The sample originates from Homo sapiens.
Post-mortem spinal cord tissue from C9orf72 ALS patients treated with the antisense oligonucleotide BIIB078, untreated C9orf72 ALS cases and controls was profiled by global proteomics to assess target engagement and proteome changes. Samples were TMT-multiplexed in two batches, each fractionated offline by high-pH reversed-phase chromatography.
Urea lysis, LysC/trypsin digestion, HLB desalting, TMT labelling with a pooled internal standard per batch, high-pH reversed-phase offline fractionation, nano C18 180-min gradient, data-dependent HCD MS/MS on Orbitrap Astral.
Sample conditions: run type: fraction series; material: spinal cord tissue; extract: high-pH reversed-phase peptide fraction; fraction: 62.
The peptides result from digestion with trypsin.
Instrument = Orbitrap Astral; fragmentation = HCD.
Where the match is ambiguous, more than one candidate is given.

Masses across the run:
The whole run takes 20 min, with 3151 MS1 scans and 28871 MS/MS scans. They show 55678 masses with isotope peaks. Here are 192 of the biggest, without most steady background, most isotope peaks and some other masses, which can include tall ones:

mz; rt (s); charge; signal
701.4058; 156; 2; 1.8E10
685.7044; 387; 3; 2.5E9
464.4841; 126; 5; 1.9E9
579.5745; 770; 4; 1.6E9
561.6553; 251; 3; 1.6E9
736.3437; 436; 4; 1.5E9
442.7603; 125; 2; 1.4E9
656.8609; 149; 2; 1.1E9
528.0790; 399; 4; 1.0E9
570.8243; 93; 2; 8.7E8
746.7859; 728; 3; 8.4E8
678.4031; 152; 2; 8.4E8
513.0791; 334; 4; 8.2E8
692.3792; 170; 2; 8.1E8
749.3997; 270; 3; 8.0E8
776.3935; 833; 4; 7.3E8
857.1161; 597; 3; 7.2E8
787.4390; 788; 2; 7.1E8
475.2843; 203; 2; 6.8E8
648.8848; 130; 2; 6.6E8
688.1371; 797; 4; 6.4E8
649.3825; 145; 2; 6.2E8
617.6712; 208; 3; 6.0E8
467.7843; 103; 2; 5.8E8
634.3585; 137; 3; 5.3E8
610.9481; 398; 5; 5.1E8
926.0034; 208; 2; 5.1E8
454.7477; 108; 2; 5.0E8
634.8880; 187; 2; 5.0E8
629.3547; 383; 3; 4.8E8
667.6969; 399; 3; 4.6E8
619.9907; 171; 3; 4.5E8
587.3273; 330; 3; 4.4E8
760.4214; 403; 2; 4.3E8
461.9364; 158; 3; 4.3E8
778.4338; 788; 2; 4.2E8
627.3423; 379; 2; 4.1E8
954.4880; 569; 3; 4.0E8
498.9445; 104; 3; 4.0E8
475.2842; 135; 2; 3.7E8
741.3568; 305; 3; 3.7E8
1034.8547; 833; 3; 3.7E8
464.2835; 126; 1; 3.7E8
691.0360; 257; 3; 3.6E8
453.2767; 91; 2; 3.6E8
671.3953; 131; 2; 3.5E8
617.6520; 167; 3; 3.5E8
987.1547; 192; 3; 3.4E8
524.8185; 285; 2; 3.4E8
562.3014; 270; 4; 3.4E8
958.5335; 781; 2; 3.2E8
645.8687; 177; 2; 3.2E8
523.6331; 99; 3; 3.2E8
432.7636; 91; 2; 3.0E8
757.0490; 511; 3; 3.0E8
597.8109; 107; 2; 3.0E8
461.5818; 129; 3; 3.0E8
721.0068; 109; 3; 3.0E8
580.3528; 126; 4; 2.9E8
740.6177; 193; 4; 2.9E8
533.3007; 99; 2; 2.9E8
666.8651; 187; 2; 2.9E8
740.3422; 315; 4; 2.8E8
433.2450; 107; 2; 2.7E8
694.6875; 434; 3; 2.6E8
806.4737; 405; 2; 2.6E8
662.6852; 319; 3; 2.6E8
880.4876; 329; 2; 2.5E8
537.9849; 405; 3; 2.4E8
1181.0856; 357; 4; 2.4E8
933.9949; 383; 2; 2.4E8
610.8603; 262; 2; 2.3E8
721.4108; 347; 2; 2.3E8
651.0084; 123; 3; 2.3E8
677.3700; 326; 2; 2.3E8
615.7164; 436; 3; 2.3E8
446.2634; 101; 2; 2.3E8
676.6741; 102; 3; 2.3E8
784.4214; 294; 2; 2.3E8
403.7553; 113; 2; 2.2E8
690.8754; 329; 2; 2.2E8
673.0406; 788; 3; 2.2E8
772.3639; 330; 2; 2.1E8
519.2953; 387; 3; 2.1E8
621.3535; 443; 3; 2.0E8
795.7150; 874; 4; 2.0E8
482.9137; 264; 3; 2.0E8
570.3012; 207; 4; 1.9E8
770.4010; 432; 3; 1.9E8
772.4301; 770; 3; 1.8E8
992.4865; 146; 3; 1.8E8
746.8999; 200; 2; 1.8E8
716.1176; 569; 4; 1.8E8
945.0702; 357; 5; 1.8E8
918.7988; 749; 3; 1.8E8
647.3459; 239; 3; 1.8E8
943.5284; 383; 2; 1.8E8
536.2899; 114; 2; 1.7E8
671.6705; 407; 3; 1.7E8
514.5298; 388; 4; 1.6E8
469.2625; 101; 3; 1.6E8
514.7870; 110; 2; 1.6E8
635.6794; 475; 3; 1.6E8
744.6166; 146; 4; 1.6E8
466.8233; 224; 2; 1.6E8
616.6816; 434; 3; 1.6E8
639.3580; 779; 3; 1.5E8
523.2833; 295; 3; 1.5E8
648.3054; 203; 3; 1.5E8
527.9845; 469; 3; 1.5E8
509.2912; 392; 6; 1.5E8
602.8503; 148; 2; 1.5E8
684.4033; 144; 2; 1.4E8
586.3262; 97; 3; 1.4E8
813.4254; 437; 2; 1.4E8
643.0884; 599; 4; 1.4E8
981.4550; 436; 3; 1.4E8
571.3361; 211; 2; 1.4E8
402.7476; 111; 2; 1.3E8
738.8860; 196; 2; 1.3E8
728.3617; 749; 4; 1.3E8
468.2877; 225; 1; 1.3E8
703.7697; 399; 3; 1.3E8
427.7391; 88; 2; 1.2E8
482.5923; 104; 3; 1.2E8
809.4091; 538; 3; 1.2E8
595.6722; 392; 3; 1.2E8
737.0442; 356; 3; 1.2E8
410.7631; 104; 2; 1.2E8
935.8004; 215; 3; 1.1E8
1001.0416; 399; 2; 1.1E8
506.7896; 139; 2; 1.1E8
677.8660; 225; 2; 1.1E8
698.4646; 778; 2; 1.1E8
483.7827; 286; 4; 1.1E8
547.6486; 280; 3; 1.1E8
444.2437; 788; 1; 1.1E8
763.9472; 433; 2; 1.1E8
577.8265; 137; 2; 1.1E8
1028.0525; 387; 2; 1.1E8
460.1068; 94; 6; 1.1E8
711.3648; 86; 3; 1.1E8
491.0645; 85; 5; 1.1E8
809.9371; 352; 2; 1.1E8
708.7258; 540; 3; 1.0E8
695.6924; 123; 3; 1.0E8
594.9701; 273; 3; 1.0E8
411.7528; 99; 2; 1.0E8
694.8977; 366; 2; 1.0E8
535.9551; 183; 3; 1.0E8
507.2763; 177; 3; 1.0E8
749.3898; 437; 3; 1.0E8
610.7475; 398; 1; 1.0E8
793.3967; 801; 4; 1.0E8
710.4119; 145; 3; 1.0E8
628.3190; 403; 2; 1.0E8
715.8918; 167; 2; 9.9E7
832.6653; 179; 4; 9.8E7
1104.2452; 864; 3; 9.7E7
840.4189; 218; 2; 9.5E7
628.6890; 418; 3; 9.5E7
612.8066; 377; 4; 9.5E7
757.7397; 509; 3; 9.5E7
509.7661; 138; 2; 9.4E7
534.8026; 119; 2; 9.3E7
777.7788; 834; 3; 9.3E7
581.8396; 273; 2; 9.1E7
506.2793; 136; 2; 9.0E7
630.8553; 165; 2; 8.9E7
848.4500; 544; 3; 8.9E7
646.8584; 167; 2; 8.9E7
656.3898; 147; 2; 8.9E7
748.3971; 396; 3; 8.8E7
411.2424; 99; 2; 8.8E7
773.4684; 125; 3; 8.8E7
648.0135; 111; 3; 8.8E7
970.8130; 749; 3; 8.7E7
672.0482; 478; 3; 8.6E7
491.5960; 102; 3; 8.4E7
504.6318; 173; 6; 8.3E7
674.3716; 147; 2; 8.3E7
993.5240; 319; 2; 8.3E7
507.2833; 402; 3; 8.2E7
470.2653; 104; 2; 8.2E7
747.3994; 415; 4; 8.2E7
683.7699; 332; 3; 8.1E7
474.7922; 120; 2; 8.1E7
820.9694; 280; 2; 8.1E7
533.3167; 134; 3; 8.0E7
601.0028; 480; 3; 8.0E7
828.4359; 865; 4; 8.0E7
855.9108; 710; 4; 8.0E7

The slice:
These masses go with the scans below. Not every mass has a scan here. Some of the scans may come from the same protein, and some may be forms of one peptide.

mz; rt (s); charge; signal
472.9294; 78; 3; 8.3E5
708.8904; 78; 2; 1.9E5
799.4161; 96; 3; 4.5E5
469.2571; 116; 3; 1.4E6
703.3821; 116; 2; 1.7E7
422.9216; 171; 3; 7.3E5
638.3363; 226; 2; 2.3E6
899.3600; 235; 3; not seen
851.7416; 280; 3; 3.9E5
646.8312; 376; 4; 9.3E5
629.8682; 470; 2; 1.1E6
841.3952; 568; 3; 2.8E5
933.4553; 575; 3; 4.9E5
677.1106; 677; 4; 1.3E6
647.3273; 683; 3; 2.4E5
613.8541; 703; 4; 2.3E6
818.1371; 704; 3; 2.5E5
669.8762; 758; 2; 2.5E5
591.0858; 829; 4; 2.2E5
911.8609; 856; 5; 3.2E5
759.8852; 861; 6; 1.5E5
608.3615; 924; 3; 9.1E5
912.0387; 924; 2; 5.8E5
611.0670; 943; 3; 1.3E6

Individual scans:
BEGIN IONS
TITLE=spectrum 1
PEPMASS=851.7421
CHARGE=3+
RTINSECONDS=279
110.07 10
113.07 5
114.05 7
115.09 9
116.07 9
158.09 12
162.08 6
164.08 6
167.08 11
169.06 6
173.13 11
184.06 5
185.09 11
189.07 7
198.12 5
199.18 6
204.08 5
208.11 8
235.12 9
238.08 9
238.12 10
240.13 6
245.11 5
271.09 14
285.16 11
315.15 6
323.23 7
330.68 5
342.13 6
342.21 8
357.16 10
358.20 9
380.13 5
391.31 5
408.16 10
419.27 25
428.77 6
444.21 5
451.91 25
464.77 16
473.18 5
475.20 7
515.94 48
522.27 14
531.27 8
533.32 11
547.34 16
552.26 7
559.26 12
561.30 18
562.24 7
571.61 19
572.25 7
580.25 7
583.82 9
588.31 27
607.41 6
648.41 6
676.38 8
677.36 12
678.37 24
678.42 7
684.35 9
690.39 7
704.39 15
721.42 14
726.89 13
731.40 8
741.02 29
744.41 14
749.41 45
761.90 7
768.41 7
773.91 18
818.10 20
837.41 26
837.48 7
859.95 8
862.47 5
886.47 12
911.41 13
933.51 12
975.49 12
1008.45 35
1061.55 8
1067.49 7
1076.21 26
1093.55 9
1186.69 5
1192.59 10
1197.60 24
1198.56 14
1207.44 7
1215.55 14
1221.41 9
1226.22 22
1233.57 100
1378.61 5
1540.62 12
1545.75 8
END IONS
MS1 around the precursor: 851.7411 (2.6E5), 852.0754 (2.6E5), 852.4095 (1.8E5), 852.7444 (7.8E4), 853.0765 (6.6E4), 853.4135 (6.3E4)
Identified fragments: 911.41 y8; 1008.45 y9; 1233.57 y11; 1067.49 y20++; 678.37 b3; 749.41 b4; 1061.55 b8; 1192.59 b9; 1545.75 b12; 158.09 y1-NH3; 1215.55 y11-H2O; 330.68 b3-H2O++; 731.40 b4-H2O; 522.27 b8-H2O++; 357.16 int(MQP); 572.25 int(PSAGMQ)
ID: (tmtpro)-DR(cit)TAPSAGMQPQPSLC(cam)SSAMR (40%); alternatively something else (60%)
Source protein: Calcium/calmodulin-dependent protein kinase type II subunit gamma (CAMK2G, Q13555), if the peptide is right

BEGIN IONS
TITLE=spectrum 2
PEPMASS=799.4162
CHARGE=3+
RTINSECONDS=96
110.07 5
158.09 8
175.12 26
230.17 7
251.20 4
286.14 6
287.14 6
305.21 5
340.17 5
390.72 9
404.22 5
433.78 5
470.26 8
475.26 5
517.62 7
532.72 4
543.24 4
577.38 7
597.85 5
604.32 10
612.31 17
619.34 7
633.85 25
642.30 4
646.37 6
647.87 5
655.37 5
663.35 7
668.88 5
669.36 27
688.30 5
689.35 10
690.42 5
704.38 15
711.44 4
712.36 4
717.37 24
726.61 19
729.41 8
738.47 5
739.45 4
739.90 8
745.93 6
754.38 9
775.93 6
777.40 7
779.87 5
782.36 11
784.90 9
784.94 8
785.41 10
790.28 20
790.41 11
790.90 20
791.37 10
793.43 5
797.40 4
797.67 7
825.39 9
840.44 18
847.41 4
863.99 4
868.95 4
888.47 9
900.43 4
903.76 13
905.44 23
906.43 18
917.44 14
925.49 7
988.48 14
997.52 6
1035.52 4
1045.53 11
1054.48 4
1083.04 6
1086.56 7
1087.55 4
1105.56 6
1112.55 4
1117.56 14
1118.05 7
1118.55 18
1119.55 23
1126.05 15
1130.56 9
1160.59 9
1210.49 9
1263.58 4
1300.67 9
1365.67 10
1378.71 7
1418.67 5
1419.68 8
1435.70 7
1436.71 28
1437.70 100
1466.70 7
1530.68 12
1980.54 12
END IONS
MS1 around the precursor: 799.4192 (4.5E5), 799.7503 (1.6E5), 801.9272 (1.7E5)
Identified fragments: 175.12 y1; 404.22 y4; 475.26 y5; 717.37 y9; 917.44 y11; 988.48 y12; 1130.56 y14; 1530.68 y20; 433.78 b2++; 633.85 b8++; 669.36 b9++; 775.93 b12++; 840.44 b13++; 868.95 b14++; 158.09 y1-NH3; 900.43 y11-NH3; 1112.55 y14-H2O; 888.47 b15-H2O++; 793.43 p-H2O+++; 305.21 tag ion
ID: (tmtpro)-K(tmtpro)EGGGGGDAAAAEGGAGAAASR (99%)
Source protein: Kinase suppressor of Ras 1 (KSR1, Q8IVT5)

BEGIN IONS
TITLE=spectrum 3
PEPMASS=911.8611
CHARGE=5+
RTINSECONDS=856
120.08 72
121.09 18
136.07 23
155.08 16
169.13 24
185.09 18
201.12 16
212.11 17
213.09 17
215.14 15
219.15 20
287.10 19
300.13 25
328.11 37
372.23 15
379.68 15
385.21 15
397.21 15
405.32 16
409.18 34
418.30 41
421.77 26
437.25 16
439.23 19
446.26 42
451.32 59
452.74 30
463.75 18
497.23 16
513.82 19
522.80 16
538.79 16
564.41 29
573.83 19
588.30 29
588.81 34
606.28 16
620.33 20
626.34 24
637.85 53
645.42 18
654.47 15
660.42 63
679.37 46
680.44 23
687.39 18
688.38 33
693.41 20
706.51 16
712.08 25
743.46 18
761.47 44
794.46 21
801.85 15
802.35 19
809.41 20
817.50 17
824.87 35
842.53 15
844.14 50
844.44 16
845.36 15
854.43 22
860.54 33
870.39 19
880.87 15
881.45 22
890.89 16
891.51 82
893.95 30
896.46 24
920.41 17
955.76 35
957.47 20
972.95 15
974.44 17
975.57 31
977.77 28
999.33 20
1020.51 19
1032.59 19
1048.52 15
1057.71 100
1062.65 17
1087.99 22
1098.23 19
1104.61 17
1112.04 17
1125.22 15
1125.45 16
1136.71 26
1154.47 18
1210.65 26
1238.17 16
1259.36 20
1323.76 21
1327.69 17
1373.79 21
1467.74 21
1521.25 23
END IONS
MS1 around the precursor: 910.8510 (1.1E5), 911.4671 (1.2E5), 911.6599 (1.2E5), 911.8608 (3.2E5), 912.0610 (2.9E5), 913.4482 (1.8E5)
Identified fragments: 451.32 y1; 564.41 y2; 794.46 y4; 891.51 y5; 446.26 y5++; 626.34 y9++; 1020.51 y16++; 418.30 b1; 660.42 b3; 761.47 b4; 860.54 b5; 975.57 b6; 1032.59 b7; 437.25 y5-H2O++; 743.46 b4-H2O; 842.53 b5-H2O; 287.10 int(DGN); 300.13 int(GNQ); 328.11 int(PDD); 120.08 immonium F
ID: (tmtpro)-IELTVDGNQVEAQSPNPASTSADTNDPVFVGGFPDDLK(tmtpro) as its M+2 isotope (90%)
Source protein: Laminin subunit alpha-2 (LAMA2, P24043)

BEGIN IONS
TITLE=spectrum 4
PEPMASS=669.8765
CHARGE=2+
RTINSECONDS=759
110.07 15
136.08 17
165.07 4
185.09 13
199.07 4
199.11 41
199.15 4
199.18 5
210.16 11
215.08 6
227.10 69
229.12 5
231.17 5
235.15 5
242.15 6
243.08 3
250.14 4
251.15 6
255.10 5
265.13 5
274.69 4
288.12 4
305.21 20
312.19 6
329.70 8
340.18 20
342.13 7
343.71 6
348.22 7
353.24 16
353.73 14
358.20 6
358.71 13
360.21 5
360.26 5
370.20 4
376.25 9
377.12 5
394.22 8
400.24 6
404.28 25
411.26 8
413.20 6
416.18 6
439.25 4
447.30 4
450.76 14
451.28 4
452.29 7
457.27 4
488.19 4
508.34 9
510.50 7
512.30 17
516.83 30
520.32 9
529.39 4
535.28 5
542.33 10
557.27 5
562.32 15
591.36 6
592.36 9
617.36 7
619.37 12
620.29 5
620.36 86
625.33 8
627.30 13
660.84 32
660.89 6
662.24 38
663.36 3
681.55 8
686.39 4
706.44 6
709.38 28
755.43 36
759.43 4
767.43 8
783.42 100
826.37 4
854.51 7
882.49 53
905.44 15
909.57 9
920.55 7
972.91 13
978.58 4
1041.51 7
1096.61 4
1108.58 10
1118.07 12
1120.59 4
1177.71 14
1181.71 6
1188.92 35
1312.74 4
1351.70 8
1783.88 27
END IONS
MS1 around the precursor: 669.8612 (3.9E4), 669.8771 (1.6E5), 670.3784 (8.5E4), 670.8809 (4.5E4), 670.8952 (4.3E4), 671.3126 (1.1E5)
Identified fragments: 231.17 y2; 360.21 y3; 457.27 y4; 404.28 b1; 620.36 b3; 783.42 b4; 882.49 b5; 1108.58 b7; 439.25 y4-H2O; 592.36 a3; 755.43 a4; 340.18 int(PEI); 136.08 immonium Y; 305.21 tag ion
ID: (tmtpro)-VSEYVPEIV (99%)
Source protein: Cysteine--tRNA ligase, cytoplasmic (CARS1, P49589)

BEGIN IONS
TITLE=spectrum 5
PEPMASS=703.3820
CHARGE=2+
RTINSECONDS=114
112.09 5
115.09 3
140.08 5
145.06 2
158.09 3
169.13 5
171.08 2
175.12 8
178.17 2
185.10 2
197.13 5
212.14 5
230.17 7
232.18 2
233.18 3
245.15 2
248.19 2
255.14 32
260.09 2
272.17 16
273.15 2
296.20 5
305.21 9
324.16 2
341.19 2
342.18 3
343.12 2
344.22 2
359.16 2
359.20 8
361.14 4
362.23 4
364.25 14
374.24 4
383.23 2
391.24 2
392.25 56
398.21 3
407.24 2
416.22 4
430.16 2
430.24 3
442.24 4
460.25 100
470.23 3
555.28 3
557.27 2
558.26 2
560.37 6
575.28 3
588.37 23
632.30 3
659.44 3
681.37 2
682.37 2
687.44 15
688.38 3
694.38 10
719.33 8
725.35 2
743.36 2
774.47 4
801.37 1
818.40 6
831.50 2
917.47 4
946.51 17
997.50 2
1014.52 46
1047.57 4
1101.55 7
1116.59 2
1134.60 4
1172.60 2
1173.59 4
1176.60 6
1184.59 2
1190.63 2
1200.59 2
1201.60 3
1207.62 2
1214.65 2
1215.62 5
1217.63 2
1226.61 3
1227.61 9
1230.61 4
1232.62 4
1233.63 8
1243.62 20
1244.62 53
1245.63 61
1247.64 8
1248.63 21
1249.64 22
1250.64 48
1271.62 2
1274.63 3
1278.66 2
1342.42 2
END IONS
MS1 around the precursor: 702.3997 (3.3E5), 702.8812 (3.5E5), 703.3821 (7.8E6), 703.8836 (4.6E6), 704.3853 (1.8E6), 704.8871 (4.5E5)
Identified fragments: 175.12 y1; 272.17 y2; 359.20 y3; 460.25 y4; 575.28 y5; 632.30 y6; 719.33 y7; 818.40 y8; 917.47 y9; 1014.52 y10; 392.25 b1; 588.37 b3; 687.44 b4; 774.47 b5; 831.50 b6; 946.51 b7; 1047.57 b8; 1134.60 b9; 158.09 y1-NH3; 255.14 y2-NH3; 341.19 y3-H2O; 342.18 y3-NH3; 442.24 y4-H2O; 557.27 y5-H2O; 558.26 y5-NH3; 801.37 y8-NH3; 997.50 y10-NH3; 1116.59 b9-H2O; 364.25 a1; 560.37 a3; 659.44 a4; 694.38 p-H2O++; 145.06 int(SG); 169.13 int(PV-CO); 197.13 int(PV); 260.09 int(SGD); 296.20 int(PVV); 359.16 int(VSGD); 361.14 int(SGDT); 383.23 int(PVVS); 555.28 int(PVVSGD); 112.09 immonium R-NH3; 305.21 tag ion
ID: (tmtpro)-SPVVSGDTSPR (99%)
Source protein: Microtubule-associated protein tau (MAPT, P10636)

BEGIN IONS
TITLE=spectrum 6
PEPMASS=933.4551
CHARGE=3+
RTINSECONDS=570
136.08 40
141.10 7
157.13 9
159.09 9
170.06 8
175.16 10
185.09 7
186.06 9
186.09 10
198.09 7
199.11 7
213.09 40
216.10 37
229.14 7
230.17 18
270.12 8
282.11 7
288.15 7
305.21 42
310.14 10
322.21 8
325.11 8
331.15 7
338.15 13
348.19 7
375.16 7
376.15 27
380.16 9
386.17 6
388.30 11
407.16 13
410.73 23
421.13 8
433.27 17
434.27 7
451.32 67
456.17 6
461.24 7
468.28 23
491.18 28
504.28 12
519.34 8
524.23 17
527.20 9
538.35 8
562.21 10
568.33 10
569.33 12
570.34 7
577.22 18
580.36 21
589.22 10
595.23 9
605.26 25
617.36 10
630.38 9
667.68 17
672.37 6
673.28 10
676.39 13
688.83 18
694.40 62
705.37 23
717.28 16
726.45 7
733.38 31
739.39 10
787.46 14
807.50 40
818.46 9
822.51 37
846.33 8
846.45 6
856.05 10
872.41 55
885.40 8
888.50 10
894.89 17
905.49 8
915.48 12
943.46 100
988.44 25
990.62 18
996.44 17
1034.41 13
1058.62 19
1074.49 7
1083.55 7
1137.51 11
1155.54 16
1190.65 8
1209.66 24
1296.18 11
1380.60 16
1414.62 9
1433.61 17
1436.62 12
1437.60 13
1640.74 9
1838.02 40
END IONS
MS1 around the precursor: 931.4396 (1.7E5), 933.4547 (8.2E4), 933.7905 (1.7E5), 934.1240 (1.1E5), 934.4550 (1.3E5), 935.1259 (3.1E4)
Identified fragments: 451.32 y1; 580.36 y2; 694.40 y3; 807.50 y4; 1209.66 y7; 468.28 b1; 569.33 b2; 872.41 b5; 943.46 b6; 1155.54 b8; 1433.61 b10; 996.44 b14++; 676.39 y3-H2O; 739.39 b4-H2O; 1137.51 b8-H2O; 894.89 b13-NH3++; 672.37 a3; 376.15 int(PDY); 491.18 int(PDYD); 136.08 immonium Y; 159.09 immonium W; 305.21 tag ion
ID: (tmtpro)-YTMGDAPDYDRSQ(deam)WLNEK(tmtpro) (90%)
Source protein: Glutathione S-transferase Mu 2 (GSTM2, P28161) (or a close relative)

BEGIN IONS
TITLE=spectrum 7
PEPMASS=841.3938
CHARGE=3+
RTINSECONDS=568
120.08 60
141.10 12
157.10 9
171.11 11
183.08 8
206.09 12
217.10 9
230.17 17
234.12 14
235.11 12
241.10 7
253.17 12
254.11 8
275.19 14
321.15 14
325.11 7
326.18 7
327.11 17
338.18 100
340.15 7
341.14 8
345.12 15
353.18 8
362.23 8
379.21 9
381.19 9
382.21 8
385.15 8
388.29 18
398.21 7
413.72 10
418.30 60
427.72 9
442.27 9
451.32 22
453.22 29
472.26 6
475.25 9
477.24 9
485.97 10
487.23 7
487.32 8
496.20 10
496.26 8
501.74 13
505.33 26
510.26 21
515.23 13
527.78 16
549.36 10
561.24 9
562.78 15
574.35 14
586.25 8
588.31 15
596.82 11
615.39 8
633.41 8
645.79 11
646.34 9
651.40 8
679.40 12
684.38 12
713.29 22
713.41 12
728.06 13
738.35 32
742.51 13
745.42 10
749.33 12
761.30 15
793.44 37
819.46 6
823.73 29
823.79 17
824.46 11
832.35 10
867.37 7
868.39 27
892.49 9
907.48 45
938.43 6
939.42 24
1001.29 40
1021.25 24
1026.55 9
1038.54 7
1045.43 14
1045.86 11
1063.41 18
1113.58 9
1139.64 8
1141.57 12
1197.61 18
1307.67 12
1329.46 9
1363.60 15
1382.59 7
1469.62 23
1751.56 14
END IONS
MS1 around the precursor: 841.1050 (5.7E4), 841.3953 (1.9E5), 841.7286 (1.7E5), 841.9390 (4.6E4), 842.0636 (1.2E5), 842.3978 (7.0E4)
Identified fragments: 338.18 y2; 453.22 y3; 738.35 y6; 867.37 y7; 938.43 y8; 418.30 b1; 505.33 b2; 679.40 b4; 793.44 b5; 907.48 b6; 1141.57 b8; 321.15 y2-NH3; 1363.60 y12-H2O; 487.32 b2-H2O; 574.35 b3-H2O; 1307.67 b10-H2O; 651.40 a4; 327.11 int(PSC(cam)-H2O); 345.12 int(PSC(cam)); 515.23 int(PSC(cam)VA); 120.08 immonium F
ID: (tmtpro)-ISSSNNFSPSC(cam)VAEGLDDYR (99%)
Source protein: Laminin subunit alpha-2 (LAMA2, P24043)

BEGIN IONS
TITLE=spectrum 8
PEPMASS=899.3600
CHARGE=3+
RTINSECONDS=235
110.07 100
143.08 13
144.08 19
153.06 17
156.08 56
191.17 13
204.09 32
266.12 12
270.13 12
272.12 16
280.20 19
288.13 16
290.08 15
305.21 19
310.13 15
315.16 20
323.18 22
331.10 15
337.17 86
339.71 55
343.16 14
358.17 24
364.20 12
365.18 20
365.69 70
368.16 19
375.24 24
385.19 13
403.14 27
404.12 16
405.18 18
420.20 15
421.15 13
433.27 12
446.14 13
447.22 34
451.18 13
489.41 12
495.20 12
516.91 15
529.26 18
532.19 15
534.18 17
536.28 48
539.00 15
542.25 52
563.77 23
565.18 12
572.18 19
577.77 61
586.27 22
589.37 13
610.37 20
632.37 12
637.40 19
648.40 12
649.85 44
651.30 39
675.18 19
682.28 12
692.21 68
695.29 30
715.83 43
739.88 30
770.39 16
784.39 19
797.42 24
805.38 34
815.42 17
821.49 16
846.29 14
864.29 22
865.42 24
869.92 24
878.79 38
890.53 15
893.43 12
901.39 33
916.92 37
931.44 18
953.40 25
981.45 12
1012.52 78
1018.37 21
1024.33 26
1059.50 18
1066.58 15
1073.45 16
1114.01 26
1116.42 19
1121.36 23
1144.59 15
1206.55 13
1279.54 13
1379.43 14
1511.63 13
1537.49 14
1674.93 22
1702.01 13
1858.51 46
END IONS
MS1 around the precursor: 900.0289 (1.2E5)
Identified fragments: 156.08 y1; 403.14 y3; 532.19 y4; 692.21 y5; 864.29 y7; 1024.33 y8; 1116.42 y19++; 536.28 b2; 337.17 b3++; 365.69 b4++; 893.43 b5; 447.22 b5++; 577.77 b7++; 651.30 b8++; 846.29 y7-H2O; 266.12 int(AHG); 368.16 int(GYF); 404.12 int(EGGC(cam)); 110.07 immonium H; 305.21 tag ion
ID: (tmtpro)-C(cam)AHGYFNFQEGGC(cam)TAC(cam)EC(cam)SH (99%)
Source protein: Laminin subunit alpha-2 (LAMA2, P24043)

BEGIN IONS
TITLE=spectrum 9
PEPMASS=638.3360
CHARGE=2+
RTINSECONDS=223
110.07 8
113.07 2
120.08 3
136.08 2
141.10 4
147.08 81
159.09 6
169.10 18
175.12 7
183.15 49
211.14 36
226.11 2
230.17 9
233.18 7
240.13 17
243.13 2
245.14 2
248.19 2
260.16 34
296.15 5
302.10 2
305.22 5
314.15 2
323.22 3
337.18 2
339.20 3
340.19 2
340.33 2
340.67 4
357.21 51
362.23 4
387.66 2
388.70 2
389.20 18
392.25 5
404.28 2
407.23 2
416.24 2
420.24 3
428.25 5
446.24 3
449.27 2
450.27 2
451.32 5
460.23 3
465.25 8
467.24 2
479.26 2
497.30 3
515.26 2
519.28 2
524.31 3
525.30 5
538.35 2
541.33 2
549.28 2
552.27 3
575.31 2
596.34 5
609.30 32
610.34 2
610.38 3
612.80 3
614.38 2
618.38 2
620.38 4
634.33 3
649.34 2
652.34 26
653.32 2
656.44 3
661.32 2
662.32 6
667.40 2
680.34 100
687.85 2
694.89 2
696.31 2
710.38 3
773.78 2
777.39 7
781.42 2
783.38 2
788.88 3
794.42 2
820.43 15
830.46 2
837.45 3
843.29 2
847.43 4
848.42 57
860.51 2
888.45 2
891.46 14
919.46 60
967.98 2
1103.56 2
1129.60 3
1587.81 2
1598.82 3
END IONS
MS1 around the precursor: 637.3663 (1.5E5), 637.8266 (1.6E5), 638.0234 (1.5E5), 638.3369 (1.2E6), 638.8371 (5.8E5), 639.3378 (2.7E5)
Identified fragments: 147.08 y1; 260.16 y2; 357.21 y3; 428.25 y4; 596.34 y6; 465.25 b1; 552.27 b2; 609.30 b3; 680.34 b4; 777.39 b5; 848.42 b6; 919.46 b7; 1129.60 b9; 243.13 y2-NH3; 339.20 y3-H2O; 340.19 y3-NH3; 794.42 y9-NH3; 662.32 b4-H2O; 652.34 a4; 820.43 a6; 891.46 a7; 141.10 int(AP-CO); 169.10 int(AP); 183.15 int(PL-CO); 211.14 int(PL); 240.13 int(APA); 337.18 int(PAAP); 450.27 int(PAAPL)
ID: (tmtpro)-C(cam)SGAPAAPLQ (99%)
Source protein: Calcium/calmodulin-dependent protein kinase type II subunit gamma (CAMK2G, Q13555)

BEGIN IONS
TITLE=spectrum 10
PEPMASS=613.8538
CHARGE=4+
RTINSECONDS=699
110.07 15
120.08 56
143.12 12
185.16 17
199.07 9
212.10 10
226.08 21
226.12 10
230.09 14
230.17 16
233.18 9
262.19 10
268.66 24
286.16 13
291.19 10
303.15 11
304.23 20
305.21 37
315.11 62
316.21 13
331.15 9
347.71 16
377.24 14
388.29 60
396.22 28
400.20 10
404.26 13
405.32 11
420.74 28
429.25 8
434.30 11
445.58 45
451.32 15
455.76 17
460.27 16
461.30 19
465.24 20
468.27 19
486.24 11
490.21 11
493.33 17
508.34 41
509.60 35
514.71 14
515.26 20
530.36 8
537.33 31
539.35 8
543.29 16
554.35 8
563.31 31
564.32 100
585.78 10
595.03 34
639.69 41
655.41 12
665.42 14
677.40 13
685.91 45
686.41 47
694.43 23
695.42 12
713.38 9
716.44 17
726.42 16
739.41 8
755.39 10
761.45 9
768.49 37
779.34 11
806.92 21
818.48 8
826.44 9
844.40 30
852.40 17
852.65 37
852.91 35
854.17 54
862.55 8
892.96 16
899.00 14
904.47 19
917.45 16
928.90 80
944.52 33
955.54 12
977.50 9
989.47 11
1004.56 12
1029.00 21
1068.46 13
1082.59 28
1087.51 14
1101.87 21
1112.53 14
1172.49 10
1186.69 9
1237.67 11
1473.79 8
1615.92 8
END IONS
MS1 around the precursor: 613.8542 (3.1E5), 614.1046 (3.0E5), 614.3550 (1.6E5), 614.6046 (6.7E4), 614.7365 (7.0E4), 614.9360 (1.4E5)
Identified fragments: 451.32 y1; 508.34 y2; 655.41 y3; 768.49 y4; 1082.59 y7; 465.24 b1; 564.32 b2; 677.40 b3; 685.91 b6++; 434.30 y1-NH3; 120.08 immonium F; 305.21 tag ion; 686.41 b6++ isotope
ID: (tmtpro)-C(cam)VLNFK(tmtpro)PC(cam)GLFGK(tmtpro) (99%)
Source protein: Oxysterol-binding protein-related protein 1 (OSBPL1A, Q9BXW6)

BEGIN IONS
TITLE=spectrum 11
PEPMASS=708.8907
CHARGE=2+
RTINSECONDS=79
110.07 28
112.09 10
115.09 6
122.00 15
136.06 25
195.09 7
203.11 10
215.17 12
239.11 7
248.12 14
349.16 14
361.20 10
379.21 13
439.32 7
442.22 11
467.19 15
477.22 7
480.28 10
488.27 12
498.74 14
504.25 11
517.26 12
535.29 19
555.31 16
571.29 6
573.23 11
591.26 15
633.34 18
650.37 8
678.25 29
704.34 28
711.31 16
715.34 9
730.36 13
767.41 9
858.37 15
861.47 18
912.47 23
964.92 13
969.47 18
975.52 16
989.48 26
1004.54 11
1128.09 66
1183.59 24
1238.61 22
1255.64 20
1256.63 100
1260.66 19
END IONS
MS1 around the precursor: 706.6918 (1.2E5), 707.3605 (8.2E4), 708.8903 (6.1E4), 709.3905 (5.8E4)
Identified fragments: 650.37 y5; 861.47 y7; 975.52 y8; 488.27 y8++; 767.41 b4; 633.34 y5-NH3; 110.07 immonium H; 112.09 immonium R-NH3
ID: (tmtpro)-HNPNHQLPR (90%)
Source protein: BMP/retinoic acid-inducible neural-specific protein 1 (BRINP1, O60477)

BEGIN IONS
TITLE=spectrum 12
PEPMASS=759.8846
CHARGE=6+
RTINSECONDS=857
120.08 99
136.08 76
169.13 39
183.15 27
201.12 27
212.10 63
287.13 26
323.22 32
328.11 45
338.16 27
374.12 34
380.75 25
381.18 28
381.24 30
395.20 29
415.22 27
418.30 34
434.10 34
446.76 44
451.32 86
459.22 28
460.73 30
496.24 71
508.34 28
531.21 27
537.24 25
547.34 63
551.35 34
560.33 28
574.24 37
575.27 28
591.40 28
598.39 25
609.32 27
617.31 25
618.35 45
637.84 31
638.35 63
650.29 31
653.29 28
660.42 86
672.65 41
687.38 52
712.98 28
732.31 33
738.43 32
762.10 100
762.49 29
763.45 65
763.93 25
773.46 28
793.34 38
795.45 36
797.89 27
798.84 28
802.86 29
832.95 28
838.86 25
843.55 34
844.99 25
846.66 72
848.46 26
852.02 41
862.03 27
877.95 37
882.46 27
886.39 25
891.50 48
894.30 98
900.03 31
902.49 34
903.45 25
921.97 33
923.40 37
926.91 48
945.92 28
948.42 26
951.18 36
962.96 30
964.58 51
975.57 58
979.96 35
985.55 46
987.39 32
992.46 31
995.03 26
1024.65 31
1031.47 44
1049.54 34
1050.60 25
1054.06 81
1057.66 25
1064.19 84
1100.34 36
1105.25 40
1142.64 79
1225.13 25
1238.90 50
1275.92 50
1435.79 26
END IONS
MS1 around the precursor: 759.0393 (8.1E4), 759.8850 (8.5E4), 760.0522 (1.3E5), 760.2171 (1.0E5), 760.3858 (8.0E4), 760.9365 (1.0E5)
Identified fragments: 451.32 y1; 891.50 y5; 418.30 b1; 547.34 b2; 660.42 b3; 975.57 b6; 120.08 immonium F
ID: (tmtpro)-IELTVDGNQVEAQSPNPASTSADTNDPVFVGGFPDDLK(tmtpro) as its M+1 isotope (60%); alternatively something else (40%)
Source protein: Laminin subunit alpha-2 (LAMA2, P24043), if the peptide is right

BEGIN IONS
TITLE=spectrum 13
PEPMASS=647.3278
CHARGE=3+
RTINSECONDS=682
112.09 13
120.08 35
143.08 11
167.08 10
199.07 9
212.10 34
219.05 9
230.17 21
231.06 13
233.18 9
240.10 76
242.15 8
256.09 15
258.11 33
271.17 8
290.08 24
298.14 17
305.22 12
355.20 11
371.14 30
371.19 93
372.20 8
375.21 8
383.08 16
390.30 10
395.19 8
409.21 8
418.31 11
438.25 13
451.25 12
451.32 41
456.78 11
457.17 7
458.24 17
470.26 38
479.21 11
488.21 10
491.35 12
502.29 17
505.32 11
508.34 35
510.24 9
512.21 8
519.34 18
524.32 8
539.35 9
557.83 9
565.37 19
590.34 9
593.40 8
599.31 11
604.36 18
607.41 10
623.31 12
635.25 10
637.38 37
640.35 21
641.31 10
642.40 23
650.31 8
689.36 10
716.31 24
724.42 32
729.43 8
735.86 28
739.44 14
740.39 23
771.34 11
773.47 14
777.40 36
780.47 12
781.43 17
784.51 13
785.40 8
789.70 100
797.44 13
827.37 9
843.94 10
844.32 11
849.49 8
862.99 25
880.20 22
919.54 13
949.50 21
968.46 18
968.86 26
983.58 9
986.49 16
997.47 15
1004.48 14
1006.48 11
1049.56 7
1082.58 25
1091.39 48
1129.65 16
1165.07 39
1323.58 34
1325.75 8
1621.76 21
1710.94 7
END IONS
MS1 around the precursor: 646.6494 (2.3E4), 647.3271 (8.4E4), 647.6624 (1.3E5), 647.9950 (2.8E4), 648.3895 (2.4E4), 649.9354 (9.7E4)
Identified fragments: 451.32 y1; 508.34 y2; 637.38 y3; 724.42 y4; 1082.58 y7; 735.86 y10++; 785.40 y11++; 258.11 b2; 371.19 b3; 470.26 b4; 599.31 b5; 240.10 b2-H2O; 458.24 int(VPNF); 120.08 immonium F
ID: (ac)-SQLVEC(cam)VPNFSEGK(tmtpro) (99%)
Source protein: Formimidoyltransferase-cyclodeaminase (FTCD, O95954)

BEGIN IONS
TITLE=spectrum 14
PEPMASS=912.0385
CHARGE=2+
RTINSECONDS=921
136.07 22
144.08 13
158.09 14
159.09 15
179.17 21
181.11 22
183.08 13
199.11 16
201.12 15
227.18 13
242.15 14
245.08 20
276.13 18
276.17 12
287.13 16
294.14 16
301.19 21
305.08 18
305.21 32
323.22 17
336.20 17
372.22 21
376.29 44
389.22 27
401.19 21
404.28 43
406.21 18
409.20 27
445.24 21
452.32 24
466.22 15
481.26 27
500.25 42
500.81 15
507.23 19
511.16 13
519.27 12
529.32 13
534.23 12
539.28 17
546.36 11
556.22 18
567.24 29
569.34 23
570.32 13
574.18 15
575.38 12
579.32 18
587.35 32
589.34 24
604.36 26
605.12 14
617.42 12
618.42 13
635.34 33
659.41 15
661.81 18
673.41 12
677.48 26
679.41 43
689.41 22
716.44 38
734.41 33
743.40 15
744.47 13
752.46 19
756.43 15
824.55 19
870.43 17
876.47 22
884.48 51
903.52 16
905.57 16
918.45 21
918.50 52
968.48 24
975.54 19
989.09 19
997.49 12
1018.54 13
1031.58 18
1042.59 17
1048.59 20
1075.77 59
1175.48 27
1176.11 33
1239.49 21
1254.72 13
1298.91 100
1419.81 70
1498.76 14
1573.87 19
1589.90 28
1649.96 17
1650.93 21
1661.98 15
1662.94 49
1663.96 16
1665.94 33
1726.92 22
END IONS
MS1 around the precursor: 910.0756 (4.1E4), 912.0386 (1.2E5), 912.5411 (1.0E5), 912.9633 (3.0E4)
Identified fragments: 276.17 y2; 587.35 y5; 734.41 y6; 918.50 y8; 1031.58 y9; 1419.81 y12; 404.28 b1; 679.41 b3; 905.57 b5; 158.09 y1-NH3; 372.22 y3-NH3; 569.34 y5-H2O; 570.32 y5-NH3; 1254.72 y11-H2O; 903.52 p-NH3++; 389.22 int(FQL); 445.24 int(LPSF); 305.21 tag ion
ID: (tmtpro)-VFQLLPSFPTLTR (99%)
Source protein: Kinase suppressor of Ras 1 (KSR1, Q8IVT5)

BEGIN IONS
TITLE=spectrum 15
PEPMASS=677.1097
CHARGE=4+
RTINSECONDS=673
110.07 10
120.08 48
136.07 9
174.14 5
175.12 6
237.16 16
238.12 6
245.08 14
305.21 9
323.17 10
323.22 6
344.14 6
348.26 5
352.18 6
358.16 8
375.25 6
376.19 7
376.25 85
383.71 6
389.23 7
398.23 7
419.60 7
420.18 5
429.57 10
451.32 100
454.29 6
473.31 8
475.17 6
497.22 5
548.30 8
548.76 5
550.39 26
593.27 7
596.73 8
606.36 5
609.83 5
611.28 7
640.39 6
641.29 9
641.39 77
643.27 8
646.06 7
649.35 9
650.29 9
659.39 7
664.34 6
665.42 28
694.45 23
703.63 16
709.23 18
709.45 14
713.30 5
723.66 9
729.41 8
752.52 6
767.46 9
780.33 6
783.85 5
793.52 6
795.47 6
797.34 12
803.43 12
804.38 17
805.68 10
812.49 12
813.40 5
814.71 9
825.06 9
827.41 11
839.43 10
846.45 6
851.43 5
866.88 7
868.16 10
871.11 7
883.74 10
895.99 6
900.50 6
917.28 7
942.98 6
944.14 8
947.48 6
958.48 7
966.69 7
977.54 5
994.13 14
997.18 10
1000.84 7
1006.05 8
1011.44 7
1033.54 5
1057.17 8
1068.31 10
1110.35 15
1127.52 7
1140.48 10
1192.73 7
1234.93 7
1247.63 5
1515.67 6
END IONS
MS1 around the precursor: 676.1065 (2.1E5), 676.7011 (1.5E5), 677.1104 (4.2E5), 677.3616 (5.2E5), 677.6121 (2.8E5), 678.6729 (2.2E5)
Identified fragments: 451.32 y1; 550.39 y2; 665.42 y3; 812.49 y4; 376.25 b1; 473.31 b2; 641.39 b4; 795.47 b6; 398.23 y4-NH3++; 454.29 y5-H2O++; 947.48 y16-NH3++; 348.26 a1; 323.17 int(PAPG); 344.14 int(EVD); 358.16 int(DEL); 376.19 int(LFD); 120.08 immonium F; 305.21 tag ion
ID: (tmtpro)-APPAPGPASGGSGEVDELFDVK(tmtpro) (90%)
Source protein: Coatomer subunit epsilon (COPE, O14579)

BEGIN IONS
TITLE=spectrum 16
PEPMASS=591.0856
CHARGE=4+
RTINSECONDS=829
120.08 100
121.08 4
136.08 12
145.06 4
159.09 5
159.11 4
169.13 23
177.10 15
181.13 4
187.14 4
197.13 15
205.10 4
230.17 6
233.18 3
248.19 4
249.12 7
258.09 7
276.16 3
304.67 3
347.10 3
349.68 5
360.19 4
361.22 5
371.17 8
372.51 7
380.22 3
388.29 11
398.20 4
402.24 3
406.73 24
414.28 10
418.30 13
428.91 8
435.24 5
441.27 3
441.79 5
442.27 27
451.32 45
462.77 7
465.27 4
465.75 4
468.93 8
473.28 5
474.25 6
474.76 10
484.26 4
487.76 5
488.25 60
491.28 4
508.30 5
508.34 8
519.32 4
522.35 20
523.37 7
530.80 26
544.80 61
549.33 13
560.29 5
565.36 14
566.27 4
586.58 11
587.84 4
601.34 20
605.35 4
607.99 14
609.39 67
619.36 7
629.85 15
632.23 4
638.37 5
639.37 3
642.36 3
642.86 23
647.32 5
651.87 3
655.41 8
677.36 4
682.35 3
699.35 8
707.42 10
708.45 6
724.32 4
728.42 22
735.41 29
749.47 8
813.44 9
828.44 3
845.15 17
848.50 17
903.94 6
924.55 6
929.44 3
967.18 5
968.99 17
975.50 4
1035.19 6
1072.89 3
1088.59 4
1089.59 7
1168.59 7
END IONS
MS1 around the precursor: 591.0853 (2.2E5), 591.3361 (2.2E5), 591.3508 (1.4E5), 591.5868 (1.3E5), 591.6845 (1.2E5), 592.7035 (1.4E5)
Identified fragments: 451.32 y1; 522.35 y2; 609.39 y3; 708.45 y4; 442.27 b1; 699.35 b3; 406.73 b4++; 975.50 b5; 488.25 b5++; 1088.59 b6; 544.80 b6++; 601.34 b7++; 651.87 b8++; 642.86 b8-H2O++; 414.28 a1; 586.58 p-H2O++++; 177.10 int(FG-CO); 205.10 int(FG); 249.12 int(TF); 258.09 int(PC(cam)); 371.17 int(PC(cam)L); 647.32 int(PC(cam)LYI); 120.08 immonium F; 136.08 immonium Y; 121.08 immonium F isotope
ID: (tmtpro)-HPC(cam)LYILTFGFVSAK(tmtpro) (99%)
Source protein: Choline/ethanolaminephosphotransferase 1 (CEPT1, Q9Y6K0)

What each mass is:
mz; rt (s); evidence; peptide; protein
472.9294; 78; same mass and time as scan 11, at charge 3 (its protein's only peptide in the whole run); (tmtpro)-HNPNHQLPR; BRINP1 (rests on one peptide)
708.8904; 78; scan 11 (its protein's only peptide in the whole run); (tmtpro)-HNPNHQLPR; BRINP1 (rests on one peptide)
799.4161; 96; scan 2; (tmtpro)-K(tmtpro)EGGGGGDAAAAEGGAGAAASR; KSR1
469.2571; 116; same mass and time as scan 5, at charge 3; (tmtpro)-SPVVSGDTSPR; MAPT
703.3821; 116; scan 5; (tmtpro)-SPVVSGDTSPR; MAPT
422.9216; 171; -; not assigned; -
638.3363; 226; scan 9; (tmtpro)-C(cam)SGAPAAPLQ; CAMK2G
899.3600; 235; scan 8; (tmtpro)-C(cam)AHGYFNFQEGGC(cam)TAC(cam)EC(cam)SH; LAMA2
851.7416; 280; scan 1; (tmtpro)-DR(cit)TAPSAGMQPQPSLC(cam)SSAMR (only a guess); CAMK2G, if the peptide is right
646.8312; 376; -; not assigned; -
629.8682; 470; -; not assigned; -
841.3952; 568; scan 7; (tmtpro)-ISSSNNFSPSC(cam)VAEGLDDYR; LAMA2
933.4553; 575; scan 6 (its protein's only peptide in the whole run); (tmtpro)-YTMGDAPDYDRSQ(deam)WLNEK(tmtpro); GSTM2 (or a close relative) (rests on one peptide)
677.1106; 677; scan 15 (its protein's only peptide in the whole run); (tmtpro)-APPAPGPASGGSGEVDELFDVK(tmtpro); COPE (rests on one peptide)
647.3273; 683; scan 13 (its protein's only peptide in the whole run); (ac)-SQLVEC(cam)VPNFSEGK(tmtpro); FTCD (rests on one peptide)
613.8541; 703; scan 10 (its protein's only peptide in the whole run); (tmtpro)-C(cam)VLNFK(tmtpro)PC(cam)GLFGK(tmtpro); OSBPL1A (rests on one peptide)
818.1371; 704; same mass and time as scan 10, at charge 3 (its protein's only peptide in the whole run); (tmtpro)-C(cam)VLNFK(tmtpro)PC(cam)GLFGK(tmtpro); OSBPL1A (rests on one peptide)
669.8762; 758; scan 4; (tmtpro)-VSEYVPEIV; CARS1
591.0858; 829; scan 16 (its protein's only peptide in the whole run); (tmtpro)-HPC(cam)LYILTFGFVSAK(tmtpro); CEPT1 (rests on one peptide)
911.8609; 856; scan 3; (tmtpro)-IELTVDGNQVEAQSPNPASTSADTNDPVFVGGFPDDLK(tmtpro) as its M+2 isotope; LAMA2
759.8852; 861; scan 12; (tmtpro)-IELTVDGNQVEAQSPNPASTSADTNDPVFVGGFPDDLK(tmtpro) as its M+1 isotope (uncertain); LAMA2, if the peptide is right
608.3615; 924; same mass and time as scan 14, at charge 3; (tmtpro)-VFQLLPSFPTLTR; KSR1
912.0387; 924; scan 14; (tmtpro)-VFQLLPSFPTLTR; KSR1
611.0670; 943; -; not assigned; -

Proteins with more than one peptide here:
- Scans 2 and 14: 2 peptides of Kinase suppressor of Ras 1 (KSR1, Q8IVT5). These scans cover residues 15-36 and 296-308 of its 923 residues.
- Scans 3, 7 and 8: 3 peptides of Laminin subunit alpha-2 (LAMA2, P24043). These scans cover residues 999-1018, 1474-1493 and 3037-3074 of its 3122 residues. Scan 12 may belong here too.